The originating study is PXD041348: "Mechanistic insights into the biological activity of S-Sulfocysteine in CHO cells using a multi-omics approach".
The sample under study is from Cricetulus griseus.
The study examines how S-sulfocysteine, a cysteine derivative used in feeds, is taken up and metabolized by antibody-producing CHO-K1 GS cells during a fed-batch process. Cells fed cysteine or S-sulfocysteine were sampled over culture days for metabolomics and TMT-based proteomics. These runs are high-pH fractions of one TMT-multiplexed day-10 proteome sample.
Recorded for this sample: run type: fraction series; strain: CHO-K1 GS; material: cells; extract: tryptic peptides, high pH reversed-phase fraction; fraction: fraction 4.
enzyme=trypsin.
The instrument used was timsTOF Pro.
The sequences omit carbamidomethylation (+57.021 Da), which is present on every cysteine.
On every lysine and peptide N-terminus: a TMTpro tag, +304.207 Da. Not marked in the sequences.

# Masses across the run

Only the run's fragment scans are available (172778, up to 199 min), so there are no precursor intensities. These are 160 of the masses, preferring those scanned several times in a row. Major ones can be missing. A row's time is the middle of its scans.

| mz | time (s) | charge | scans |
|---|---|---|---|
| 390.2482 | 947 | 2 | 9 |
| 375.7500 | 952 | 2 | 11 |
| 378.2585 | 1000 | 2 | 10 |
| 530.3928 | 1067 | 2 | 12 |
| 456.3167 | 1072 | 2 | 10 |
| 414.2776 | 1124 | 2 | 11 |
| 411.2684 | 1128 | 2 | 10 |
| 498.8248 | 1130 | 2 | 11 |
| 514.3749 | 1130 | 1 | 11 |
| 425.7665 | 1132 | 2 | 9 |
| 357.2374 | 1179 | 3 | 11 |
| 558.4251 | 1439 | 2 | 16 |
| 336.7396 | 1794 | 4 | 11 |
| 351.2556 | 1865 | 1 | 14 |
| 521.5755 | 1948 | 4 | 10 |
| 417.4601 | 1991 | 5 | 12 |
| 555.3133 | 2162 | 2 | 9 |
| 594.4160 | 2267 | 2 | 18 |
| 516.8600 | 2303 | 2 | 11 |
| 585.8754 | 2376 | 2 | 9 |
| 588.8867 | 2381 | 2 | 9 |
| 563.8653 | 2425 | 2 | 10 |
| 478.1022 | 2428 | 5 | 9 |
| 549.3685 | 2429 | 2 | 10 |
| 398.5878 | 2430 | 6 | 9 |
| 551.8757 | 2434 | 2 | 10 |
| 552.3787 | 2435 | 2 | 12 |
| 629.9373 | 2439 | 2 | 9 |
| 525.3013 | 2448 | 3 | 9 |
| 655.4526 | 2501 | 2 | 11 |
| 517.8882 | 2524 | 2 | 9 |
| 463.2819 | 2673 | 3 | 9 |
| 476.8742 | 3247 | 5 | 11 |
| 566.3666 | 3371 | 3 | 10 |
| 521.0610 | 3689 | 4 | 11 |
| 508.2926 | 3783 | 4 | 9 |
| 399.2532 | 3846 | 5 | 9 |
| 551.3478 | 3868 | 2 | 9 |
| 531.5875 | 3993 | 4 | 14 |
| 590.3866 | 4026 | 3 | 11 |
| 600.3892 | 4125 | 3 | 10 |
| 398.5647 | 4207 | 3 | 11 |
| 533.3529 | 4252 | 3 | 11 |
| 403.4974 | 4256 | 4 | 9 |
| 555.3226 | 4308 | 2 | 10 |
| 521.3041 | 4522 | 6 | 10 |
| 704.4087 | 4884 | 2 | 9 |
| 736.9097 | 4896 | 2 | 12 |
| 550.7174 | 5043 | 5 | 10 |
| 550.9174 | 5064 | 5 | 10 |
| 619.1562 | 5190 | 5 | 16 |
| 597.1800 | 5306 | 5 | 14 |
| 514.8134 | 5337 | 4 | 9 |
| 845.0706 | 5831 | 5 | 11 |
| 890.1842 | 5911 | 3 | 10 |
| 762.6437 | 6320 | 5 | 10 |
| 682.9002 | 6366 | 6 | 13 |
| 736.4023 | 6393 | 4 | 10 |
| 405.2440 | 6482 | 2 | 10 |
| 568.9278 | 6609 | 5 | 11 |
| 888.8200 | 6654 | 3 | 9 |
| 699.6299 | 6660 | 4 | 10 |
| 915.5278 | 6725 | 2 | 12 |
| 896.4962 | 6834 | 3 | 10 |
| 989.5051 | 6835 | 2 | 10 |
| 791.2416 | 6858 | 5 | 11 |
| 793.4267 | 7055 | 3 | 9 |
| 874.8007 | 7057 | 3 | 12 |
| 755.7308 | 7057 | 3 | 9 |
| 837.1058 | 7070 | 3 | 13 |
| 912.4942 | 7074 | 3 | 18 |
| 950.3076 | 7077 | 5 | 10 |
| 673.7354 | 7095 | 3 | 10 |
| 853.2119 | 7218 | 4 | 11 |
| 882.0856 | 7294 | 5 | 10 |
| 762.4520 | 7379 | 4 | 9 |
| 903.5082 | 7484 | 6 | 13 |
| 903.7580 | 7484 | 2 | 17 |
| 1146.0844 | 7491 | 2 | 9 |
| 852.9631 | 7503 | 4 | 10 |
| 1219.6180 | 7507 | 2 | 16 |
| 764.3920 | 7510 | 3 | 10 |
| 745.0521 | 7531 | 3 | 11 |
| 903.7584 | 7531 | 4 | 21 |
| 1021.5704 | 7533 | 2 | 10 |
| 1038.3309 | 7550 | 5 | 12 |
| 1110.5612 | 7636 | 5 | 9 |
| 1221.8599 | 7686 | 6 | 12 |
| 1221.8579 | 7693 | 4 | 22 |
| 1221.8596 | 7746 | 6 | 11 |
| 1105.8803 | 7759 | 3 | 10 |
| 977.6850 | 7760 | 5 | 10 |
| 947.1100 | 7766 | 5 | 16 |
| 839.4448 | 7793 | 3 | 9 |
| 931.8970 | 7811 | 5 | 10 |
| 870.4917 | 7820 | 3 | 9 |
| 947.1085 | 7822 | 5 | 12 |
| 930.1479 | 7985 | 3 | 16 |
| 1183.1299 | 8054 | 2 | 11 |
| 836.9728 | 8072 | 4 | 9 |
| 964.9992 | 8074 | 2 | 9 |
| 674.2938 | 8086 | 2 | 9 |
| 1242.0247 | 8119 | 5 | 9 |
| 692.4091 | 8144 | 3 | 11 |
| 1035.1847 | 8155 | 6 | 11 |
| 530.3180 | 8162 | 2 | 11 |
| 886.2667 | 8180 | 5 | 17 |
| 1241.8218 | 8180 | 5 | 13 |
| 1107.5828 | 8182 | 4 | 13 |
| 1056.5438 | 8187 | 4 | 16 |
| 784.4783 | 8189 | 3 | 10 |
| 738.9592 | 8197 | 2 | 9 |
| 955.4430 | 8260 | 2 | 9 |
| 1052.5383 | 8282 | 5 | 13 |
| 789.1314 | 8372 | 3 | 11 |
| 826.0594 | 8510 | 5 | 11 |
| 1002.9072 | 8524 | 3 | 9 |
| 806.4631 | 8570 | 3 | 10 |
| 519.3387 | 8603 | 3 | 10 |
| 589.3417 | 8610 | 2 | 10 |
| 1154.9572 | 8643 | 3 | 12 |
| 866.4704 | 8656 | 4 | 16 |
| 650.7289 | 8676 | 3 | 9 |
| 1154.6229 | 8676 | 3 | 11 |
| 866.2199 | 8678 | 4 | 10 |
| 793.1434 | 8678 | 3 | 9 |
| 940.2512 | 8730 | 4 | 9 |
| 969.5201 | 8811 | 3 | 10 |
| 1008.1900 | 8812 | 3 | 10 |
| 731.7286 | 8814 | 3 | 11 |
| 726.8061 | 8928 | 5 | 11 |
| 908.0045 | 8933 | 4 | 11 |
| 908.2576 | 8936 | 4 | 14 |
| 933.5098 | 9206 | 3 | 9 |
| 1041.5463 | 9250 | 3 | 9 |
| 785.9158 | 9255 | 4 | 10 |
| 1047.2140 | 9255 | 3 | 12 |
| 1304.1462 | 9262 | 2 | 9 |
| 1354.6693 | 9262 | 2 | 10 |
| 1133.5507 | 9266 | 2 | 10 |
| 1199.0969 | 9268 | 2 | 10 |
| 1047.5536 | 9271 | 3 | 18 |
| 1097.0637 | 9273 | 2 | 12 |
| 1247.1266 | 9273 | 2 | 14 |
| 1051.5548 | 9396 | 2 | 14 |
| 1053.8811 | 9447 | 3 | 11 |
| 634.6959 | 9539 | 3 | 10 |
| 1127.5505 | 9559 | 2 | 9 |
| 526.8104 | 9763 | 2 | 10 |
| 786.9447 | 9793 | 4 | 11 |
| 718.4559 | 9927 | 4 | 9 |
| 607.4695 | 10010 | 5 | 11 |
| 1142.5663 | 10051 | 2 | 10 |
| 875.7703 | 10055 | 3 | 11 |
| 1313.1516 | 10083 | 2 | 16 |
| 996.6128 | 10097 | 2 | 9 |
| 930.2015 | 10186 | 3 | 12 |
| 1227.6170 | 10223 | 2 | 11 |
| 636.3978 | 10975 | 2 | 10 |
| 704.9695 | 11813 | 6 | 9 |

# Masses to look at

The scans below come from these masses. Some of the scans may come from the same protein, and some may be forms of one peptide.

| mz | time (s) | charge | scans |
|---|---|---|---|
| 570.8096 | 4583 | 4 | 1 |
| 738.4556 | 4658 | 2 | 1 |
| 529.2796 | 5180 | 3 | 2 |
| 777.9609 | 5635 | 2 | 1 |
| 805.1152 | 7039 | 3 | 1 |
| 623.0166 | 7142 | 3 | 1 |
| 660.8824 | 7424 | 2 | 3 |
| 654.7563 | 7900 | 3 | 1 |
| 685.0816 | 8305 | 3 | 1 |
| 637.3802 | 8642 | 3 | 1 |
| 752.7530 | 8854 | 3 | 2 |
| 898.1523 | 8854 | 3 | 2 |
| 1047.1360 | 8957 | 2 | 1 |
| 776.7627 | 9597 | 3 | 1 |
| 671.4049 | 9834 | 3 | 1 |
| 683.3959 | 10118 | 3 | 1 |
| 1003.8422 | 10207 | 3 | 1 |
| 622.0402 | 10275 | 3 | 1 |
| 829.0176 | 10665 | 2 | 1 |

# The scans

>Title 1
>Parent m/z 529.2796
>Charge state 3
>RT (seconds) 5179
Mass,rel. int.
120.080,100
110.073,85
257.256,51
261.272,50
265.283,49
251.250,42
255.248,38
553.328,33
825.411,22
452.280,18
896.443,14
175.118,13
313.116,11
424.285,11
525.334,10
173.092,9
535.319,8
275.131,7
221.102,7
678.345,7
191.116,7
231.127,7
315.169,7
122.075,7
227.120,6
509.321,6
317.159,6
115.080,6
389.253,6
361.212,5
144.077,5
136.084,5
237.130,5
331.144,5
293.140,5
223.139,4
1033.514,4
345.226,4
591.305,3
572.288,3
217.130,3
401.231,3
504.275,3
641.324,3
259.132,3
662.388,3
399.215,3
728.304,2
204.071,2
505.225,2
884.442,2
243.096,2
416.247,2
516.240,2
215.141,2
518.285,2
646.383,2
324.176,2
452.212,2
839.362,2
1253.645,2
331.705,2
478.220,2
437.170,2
What each peak is: 175.118 y1 +R, 389.253 y3 +LT, 504.275 y4 +D, 591.305 y5 +S, 678.345 y6 +S, 825.411 y7 +F, 896.443 y8 +A, 1033.514 y9 +H, 452.280 b1 +F, 553.328 b2 +T, 535.319 b2-H2O, 424.285 a1, 525.334 a2, 662.388 a3, 110.073 imm H, 120.080 imm F
Peptide call: FTHAFSSDLTR
Chance of being right: 99%

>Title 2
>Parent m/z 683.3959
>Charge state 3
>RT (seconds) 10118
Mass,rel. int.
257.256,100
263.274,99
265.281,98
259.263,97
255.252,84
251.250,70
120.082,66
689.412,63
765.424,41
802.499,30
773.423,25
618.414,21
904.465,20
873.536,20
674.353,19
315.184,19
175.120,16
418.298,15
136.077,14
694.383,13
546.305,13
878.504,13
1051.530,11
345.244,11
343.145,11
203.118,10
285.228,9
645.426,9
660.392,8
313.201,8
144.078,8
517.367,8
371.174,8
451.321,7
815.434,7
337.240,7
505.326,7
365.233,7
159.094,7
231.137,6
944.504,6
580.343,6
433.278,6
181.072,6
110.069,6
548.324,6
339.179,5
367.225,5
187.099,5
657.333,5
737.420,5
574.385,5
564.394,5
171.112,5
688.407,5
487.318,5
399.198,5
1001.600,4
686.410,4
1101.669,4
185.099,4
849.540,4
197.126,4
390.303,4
What each peak is: no assignments
Peptide call: unknown

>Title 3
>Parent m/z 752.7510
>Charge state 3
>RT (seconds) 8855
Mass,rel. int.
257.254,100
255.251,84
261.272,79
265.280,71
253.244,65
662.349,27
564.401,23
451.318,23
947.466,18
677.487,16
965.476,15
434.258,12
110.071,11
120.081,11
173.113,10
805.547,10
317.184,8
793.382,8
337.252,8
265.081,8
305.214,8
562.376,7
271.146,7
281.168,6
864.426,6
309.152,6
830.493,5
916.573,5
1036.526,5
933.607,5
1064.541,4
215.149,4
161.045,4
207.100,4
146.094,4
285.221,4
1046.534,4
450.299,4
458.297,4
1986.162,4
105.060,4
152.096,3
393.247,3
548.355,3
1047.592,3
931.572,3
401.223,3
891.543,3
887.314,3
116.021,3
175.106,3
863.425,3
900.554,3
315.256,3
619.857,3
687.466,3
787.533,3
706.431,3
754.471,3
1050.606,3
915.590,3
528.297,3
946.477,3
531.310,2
What each peak is: 451.318 y1 +K, 564.401 y2 +L, 677.487 y3 +L, 805.547 y4 +Q, 933.607 y5 +Q, 434.258 b1 +E, 531.310 b2 +P, 662.349 b3 +M, 793.382 b4 +M, 864.426 b5 +A, 965.476 b6 +T, 1064.541 b7 +V, 787.533 y4-H2O, 916.573 y5-NH3, 947.466 b6-H2O, 1046.534 b7-H2O, 305.214 intact tag
Peptide call: EPMMATVCVQQLLK
Chance of being right: 99%

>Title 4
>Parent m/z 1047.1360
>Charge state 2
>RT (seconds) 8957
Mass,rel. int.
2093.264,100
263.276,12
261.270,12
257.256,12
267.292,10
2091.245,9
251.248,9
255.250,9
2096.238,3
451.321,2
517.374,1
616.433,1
What each peak is: 451.321 y1 +K, 517.374 b2 +VL, 616.433 b3 +V, 2093.264 p
Peptide call: VLVVGAGGIGCELLK
Chance of being right: 60%

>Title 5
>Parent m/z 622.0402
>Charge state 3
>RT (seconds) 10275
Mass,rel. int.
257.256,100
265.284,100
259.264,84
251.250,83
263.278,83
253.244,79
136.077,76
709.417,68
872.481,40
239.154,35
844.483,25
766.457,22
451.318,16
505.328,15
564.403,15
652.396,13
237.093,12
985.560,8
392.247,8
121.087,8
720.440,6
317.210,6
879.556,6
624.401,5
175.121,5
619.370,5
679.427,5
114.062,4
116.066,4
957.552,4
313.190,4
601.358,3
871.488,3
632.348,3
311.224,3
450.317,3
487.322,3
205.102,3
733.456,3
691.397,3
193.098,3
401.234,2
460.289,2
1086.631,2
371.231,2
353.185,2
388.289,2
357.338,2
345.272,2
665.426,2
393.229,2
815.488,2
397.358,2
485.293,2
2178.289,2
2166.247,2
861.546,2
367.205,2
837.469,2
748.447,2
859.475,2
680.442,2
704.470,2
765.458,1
What each peak is: 451.318 y1 +K, 564.403 y2 +L, 679.427 y3 +D, 766.457 y4 +S, 392.247 b1 +S, 505.328 b2 +L, 652.396 b3 +F, 709.417 b4 +G, 872.481 b5 +Y, 985.560 b6 +L, 748.447 y4-H2O, 487.322 b2-H2O, 624.401 a3, 844.483 a5, 136.077 imm Y
Peptide call: SLFGYLLSDLK
Chance of being right: 99%

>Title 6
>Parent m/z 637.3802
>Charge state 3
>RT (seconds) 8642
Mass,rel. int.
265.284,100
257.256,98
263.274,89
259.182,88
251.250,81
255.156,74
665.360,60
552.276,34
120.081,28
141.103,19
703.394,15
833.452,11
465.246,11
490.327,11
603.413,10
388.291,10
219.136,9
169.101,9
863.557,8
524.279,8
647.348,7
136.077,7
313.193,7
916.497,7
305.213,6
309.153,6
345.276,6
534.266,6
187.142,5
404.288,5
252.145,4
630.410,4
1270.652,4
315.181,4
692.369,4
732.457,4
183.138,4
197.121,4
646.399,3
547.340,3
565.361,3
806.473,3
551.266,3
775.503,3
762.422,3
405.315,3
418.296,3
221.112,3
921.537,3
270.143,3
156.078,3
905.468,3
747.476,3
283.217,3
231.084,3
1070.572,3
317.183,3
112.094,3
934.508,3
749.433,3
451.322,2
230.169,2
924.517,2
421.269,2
What each peak is: 863.557 y5, 465.246 b1 +C, 552.276 b2 +S, 665.360 b3 +L, 762.422 b4 +P, 833.452 b5 +A, 934.508 b6 +T, 534.266 b2-H2O, 647.348 b3-H2O, 916.497 b6-H2O, 524.279 a2, 305.213 intact tag
Peptide call: CSLPATLGKLEL
Chance of being right: 99%

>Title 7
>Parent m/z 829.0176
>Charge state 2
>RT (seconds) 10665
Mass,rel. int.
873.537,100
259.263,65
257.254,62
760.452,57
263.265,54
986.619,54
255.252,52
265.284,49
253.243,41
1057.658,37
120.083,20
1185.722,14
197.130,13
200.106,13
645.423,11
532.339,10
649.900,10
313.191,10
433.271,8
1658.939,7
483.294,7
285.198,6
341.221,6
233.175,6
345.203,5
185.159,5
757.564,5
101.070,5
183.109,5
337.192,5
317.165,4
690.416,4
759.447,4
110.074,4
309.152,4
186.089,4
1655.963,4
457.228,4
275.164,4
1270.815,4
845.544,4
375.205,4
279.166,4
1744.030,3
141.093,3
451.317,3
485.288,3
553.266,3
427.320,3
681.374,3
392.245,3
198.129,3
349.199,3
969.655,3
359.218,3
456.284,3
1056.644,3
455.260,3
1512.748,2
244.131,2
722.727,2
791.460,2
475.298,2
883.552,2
What each peak is: 433.271 b1 +Q, 532.339 b2 +V, 645.423 b3 +L, 760.452 b4 +D, 873.537 b5 +L, 986.619 b6 +L, 1057.658 b7 +A, 1185.722 b8 +Q, 341.221 y3-H2O, 845.544 a5, 101.070 imm Q
Peptide call: QVLDLLAQLVQL
Chance of being right: 98%

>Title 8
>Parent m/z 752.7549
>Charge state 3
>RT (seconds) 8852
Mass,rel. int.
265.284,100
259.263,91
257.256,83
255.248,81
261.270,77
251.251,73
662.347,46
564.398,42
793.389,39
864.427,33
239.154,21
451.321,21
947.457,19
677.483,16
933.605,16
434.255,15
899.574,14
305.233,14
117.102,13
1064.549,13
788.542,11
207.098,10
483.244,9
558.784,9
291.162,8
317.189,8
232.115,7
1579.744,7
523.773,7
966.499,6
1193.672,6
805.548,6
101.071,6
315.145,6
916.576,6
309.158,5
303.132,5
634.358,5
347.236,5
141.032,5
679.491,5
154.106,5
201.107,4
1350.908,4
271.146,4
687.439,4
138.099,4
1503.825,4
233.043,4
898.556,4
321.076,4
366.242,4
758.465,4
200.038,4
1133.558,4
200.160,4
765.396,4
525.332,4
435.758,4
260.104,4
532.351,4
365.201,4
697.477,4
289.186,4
The same precursor as scan 3 and at about the same time. Recurring here: that scan's b4, b5, b7, y1, y2, y3, y4 and y5.
What each peak is: 451.321 y1 +K, 564.398 y2 +L, 677.483 y3 +L, 805.548 y4 +Q, 933.605 y5 +Q, 434.255 b1 +E, 662.347 b3 +PM, 793.389 b4 +M, 864.427 b5 +A, 1064.549 b7 +TV, 1579.744 b11, 916.576 y5-NH3, 947.457 b6-H2O, 634.358 a3, 765.396 a4, 101.071 imm Q
Peptide call: EPMMATVCVQQLLK
Chance of being right: 99%

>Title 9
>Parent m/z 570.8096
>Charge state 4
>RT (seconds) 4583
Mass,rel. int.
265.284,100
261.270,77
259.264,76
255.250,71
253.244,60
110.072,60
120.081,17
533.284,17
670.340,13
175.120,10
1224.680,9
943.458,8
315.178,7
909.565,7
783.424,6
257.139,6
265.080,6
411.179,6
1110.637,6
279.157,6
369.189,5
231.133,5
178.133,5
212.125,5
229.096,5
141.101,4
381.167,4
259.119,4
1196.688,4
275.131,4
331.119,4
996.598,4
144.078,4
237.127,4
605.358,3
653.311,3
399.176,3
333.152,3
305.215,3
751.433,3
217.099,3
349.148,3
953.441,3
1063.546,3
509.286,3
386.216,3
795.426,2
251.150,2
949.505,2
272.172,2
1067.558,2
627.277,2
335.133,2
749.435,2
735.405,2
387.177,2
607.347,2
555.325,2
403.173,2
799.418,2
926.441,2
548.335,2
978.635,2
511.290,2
What each peak is: no assignments
Peptide call: unidentified

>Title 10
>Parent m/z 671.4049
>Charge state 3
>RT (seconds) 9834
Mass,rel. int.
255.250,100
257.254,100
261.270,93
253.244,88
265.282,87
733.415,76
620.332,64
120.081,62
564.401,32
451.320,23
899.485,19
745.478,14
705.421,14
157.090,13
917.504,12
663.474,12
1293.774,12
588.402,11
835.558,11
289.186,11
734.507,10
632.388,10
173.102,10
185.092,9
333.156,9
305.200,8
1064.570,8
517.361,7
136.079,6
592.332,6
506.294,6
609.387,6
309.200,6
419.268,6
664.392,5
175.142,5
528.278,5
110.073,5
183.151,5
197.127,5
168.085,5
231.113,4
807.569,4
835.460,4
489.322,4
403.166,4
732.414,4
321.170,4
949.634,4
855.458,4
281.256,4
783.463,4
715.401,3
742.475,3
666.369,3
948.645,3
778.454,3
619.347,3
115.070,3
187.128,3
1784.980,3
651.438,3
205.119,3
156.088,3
What each peak is: 451.320 y1 +K, 564.401 y2 +L, 663.474 y3 +V, 734.507 y4 +A, 835.558 y5 +T, 948.645 y6 +L, 506.294 b2 +NS, 620.332 b3 +N, 733.415 b4 +L, 917.504 b6 +PS, 1064.570 b7 +F, 715.401 b4-H2O, 899.485 b6-H2O, 592.332 a3, 705.421 a4, 120.081 imm F
Peptide call: NSNLPSFLTAVLK
Chance of being right: 99%

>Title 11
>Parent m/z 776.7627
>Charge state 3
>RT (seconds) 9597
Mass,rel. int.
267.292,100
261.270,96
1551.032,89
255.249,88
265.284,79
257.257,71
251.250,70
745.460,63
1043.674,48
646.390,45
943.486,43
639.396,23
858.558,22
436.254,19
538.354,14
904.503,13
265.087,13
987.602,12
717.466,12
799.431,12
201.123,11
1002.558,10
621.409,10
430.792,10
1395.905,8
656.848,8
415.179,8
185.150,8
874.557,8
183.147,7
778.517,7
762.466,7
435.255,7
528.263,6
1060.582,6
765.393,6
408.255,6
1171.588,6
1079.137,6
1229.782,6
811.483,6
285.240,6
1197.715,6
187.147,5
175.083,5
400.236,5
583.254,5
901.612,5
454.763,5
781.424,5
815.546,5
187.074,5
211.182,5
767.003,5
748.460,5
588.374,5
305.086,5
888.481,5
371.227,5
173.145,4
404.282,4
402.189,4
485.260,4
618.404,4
What each peak is: 538.354 y2 +SK, 639.396 y3 +T, 799.431 y4 +C, 943.486 y6 +GS, 1171.588 y8 +DL, 436.254 b1 +M, 646.390 b3 +PL, 745.460 b4 +V, 858.558 b5 +L, 987.602 b6 +E, 781.424 y4-H2O, 408.255 a1, 618.404 a3, 717.466 a4
Peptide call: MPLVLEGLDLGSCTSK
Chance of being right: 99%

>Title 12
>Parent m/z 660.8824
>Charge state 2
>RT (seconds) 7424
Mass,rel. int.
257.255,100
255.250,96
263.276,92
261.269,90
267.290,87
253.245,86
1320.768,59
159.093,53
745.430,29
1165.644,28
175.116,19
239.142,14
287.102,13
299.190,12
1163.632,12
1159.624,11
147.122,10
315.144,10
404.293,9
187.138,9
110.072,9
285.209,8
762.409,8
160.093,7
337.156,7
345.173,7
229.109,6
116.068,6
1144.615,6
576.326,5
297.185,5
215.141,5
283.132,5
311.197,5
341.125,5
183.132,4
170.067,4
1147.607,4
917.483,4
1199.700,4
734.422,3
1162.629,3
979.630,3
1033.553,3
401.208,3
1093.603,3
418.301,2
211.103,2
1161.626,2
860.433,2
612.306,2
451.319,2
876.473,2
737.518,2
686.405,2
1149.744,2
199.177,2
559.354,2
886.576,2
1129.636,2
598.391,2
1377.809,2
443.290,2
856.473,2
What each peak is: 175.116 y1 +R, 559.354 y5, 745.430 y6 +W, 917.483 y8 +GD, 576.326 b3 +VGD, 762.409 b4 +W, 1033.553 b7 +LGT, 443.290 b2-H2O, 159.093 imm W
Peptide call: VGDWLGTIR
Chance of being right: 60%

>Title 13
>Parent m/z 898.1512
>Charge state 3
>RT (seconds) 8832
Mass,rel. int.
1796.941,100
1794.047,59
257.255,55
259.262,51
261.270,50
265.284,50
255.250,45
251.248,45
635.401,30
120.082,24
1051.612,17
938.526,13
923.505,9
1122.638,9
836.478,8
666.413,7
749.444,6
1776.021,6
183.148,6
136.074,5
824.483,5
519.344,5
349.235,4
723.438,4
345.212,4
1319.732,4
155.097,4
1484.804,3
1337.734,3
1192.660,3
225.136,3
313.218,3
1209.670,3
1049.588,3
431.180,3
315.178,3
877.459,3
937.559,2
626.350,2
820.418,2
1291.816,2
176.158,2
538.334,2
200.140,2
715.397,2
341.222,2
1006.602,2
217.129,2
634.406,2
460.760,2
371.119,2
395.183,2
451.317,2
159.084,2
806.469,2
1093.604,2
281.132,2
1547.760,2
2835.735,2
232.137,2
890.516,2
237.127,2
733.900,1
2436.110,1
What each peak is: 451.317 y1 +K, 635.401 y3 +PS, 749.444 y4 +N, 836.478 y5 +S, 923.505 y6 +S, 1093.604 y8 +GL, 519.344 b2 +TL, 666.413 b3 +F, 723.438 b4 +G, 824.483 b5 +T, 938.526 b6 +N, 1051.612 b7 +L, 1122.638 b8 +A, 1209.670 b9 +S, 1337.734 b10 +Q, 1484.804 b11 +F, 806.469 b5-H2O, 1192.660 b9-NH3, 1319.732 b10-H2O, 120.082 imm F
Peptide call: TLFGTNLASQFDGLSSNPSK
Chance of being right: 99%

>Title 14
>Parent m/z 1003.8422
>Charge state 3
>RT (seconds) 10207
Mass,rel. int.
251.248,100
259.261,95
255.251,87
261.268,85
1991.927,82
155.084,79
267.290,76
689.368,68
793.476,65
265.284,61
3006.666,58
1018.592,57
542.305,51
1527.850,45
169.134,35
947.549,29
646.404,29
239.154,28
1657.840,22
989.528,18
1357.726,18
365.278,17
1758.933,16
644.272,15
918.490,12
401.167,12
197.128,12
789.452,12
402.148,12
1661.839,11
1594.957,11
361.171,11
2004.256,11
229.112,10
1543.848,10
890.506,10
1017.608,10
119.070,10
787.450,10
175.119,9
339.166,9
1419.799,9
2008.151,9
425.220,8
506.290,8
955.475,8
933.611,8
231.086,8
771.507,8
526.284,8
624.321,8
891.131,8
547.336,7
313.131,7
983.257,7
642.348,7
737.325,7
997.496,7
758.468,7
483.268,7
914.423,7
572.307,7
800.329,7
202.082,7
What each peak is: 175.119 y1 +R, 542.305 y5, 689.368 y6 +F, 1991.927 y18, 547.336 b2 +EI, 646.404 b3 +V, 793.476 b4 +F, 947.549 b6 +PG, 1018.592 b7 +A, 1661.839 b13, 644.272 int. PGSCLE
Peptide call: EIVFPGAPGSCLESCLAEVFPVGNR
Chance of being right: 90%

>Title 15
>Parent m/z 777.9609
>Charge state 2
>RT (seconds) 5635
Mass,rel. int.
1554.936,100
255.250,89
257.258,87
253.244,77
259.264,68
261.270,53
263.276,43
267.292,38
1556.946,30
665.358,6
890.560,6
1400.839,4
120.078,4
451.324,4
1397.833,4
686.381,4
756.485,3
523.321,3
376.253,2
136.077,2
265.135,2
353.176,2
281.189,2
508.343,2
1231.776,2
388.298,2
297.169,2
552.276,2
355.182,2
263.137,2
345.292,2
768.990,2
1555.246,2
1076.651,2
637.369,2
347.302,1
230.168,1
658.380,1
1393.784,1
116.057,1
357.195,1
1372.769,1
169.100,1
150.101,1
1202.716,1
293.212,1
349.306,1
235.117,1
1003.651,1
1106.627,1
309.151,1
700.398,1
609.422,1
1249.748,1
Against scan 6, this peptide measures about 355.21 Da lighter. The peaks in common include scan 6's b2 and b3. Shifted by that mass: that scan's y5 to 508.343 (y2 here).
What each peak is: 451.324 y1 +K, 508.343 y2 +G, 890.560 y6, 1003.651 y7 +L, 552.276 b2 +CS, 665.358 b3 +L, 637.369 a3
Peptide call: CSLPATLGK
Chance of being right: 90%

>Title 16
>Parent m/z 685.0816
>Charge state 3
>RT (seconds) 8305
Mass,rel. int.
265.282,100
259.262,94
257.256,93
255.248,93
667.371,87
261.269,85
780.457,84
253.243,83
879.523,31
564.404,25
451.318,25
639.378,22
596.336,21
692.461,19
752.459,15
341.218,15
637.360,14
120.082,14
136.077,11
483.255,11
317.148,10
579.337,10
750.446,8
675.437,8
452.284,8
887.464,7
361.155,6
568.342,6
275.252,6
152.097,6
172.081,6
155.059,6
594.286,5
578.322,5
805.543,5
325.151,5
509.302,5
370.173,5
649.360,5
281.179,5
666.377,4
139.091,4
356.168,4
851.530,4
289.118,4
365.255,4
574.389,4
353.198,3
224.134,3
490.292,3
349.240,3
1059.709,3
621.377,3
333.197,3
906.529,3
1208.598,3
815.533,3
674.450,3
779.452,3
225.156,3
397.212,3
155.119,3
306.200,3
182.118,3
What each peak is: 451.318 y1 +K, 564.404 y2 +L, 692.461 y3 +Q, 805.543 y4 +L, 452.284 b1 +F, 509.302 b2 +G, 596.336 b3 +S, 667.371 b4 +A, 780.457 b5 +L, 879.523 b6 +V, 674.450 y3-H2O, 675.437 y3-NH3, 578.322 b3-H2O, 649.360 b4-H2O, 568.342 a3, 639.378 a4, 752.459 a5, 851.530 a6, 370.173 int. PTGN, 483.255 int. PTGNL, 120.082 imm F
Peptide call: FGSALVPTGNLQLK
Chance of being right: 99%

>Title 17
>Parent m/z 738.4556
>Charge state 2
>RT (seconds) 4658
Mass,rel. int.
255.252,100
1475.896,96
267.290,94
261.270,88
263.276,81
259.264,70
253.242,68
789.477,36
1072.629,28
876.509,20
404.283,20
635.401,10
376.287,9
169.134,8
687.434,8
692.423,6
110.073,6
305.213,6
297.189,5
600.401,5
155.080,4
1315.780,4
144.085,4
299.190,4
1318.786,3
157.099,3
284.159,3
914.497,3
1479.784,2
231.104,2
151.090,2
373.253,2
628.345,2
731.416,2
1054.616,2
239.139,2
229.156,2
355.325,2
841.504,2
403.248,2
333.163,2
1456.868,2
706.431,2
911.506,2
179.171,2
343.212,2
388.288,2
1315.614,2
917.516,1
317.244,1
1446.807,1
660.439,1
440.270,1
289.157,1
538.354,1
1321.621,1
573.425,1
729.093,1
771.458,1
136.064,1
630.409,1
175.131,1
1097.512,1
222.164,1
What each peak is: 538.354 y2 +SK, 635.401 y3 +P, 692.423 y4 +G, 789.477 y5 +P, 876.509 y6 +S, 1072.629 y8 +PV, 404.283 b1 +V, 600.401 b3 +PV, 687.434 b4 +S, 841.504 b6 +PG, 771.458 y5-H2O, 1054.616 y8-H2O, 376.287 a1, 1475.896 p, 305.213 intact tag
Peptide call: VPVSPGPSK
Chance of being right: 99%

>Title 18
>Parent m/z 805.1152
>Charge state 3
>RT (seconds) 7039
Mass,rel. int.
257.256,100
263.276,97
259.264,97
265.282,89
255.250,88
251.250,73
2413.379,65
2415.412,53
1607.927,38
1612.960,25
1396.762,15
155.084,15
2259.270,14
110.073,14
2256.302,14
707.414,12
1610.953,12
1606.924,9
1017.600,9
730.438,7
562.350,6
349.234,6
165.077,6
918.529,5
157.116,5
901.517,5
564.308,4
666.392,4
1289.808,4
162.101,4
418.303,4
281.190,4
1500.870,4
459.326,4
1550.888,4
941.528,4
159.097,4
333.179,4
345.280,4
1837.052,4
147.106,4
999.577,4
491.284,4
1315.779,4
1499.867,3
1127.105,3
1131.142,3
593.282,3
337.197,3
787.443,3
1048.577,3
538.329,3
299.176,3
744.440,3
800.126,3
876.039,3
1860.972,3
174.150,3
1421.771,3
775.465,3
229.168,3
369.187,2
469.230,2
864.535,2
What each peak is: 707.414 y7, 941.528 y9 +HP, 1396.762 y14, 418.303 b1 +L, 562.350 b3 +GS, 730.438 b5 +PA, 918.529 b7 +TS, 1017.600 b8 +V, 1860.972 b17, 787.443 y8-NH3, 999.577 b8-H2O, 110.073 imm H
Peptide call: LGSPATSVPGMGLHPPGPPLAR
Chance of being right: 85%

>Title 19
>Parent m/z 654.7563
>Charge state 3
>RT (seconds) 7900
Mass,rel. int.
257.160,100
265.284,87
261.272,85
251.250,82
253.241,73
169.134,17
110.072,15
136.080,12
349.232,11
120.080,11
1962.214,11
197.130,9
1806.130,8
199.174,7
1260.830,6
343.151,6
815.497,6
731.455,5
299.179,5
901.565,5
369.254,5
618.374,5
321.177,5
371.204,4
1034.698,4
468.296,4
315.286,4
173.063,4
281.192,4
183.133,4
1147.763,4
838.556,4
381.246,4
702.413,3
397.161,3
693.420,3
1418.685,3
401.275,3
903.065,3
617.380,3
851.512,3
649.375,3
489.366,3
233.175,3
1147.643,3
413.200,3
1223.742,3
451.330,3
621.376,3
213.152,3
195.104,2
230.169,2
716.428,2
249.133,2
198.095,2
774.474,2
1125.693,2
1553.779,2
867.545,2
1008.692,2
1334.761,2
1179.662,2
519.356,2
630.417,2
What each peak is: 702.413 y6, 815.497 y7 +L, 838.556 b2 +KT, 1034.698 b4 +PV, 1147.763 b5 +I, 1260.830 b6 +L, 257.160 y2-NH3
Peptide call: KTPVILISEVVR
Chance of being right: 90%

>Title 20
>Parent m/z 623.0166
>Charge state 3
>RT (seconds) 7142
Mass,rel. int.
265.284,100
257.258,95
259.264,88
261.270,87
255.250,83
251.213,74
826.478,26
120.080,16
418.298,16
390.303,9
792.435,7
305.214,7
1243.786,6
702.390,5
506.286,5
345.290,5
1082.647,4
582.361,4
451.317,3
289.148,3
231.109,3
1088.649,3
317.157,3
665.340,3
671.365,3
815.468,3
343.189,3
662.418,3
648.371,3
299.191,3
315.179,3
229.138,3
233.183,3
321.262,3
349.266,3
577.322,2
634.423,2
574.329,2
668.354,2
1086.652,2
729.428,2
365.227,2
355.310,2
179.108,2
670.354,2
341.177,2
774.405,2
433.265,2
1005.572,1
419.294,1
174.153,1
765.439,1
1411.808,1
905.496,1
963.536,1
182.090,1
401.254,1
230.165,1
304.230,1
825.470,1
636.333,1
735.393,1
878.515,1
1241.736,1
What each peak is: 574.329 y5, 702.390 y6 +Q, 815.468 y7 +I, 506.286 b2 +NS, 577.322 b3 +A, 735.393 b5 +AS, 905.496 b7 +GL, 774.405 b6-H2O, 120.080 imm F, 305.214 intact tag
Peptide call: NSAASGLFIQAIQSR
Chance of being right: 90%

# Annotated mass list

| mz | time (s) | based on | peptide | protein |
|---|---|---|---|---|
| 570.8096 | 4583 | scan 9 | unknown | - |
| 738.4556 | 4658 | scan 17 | VPVSPGPSK | Lnpk |
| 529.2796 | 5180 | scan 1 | FTHAFSSDLTR | Tigar |
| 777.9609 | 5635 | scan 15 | CSLPATLGK | Tigar |
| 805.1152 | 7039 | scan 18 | LGSPATSVPGMGLHPPGPPLAR | Lnpk |
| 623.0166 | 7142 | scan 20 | NSAASGLFIQAIQSR | Htt |
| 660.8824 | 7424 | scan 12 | VGDWLGTIR (uncertain) | Htt, if the peptide is right |
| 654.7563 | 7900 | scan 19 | KTPVILISEVVR | Htt |
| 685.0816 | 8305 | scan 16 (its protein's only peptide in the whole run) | FGSALVPTGNLQLK | Qtrt1 (rests on one peptide) |
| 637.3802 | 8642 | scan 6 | CSLPATLGKLEL | Tigar |
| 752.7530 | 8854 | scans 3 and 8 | EPMMATVCVQQLLK | Htt |
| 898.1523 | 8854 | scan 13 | TLFGTNLASQFDGLSSNPSK | Htt |
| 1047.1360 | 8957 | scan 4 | VLVVGAGGIGCELLK (uncertain) | Uba2, if the peptide is right |
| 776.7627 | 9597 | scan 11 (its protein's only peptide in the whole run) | MPLVLEGLDLGSCTSK | Tyw5 (rests on one peptide) |
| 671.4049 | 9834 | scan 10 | NSNLPSFLTAVLK | Htt |
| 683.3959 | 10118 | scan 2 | unknown | - |
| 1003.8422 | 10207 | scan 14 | EIVFPGAPGSCLESCLAEVFPVGNR | Tigar |
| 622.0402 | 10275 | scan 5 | SLFGYLLSDLK | Tigar |
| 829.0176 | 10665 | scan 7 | QVLDLLAQLVQL | Htt |

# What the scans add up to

- Scans 1, 5, 6, 14 and 15: 5 peptides of Fructose-2,6-bisphosphatase TIGAR (Tigar, G3GUK0). These scans cover residues 51-61, 151-175 and 202-224 of its 266 residues.
- Scans 3, 7, 8, 10, 13, 19 and 20: 6 peptides of Huntingtin (Htt, A0A9J7J5N8). These scans cover residues 1298-1331, 1441-1452, 1941-1955, 2374-2386 and 2684-2695 of its 3135 residues. Scan 12 may belong here too.
- Scans 17 and 18: 2 peptides of Endoplasmic reticulum junction formation protein lunapark (Lnpk, A0A9J7JKN5). These scans cover residues 191-199 and 220-241 of its 425 residues.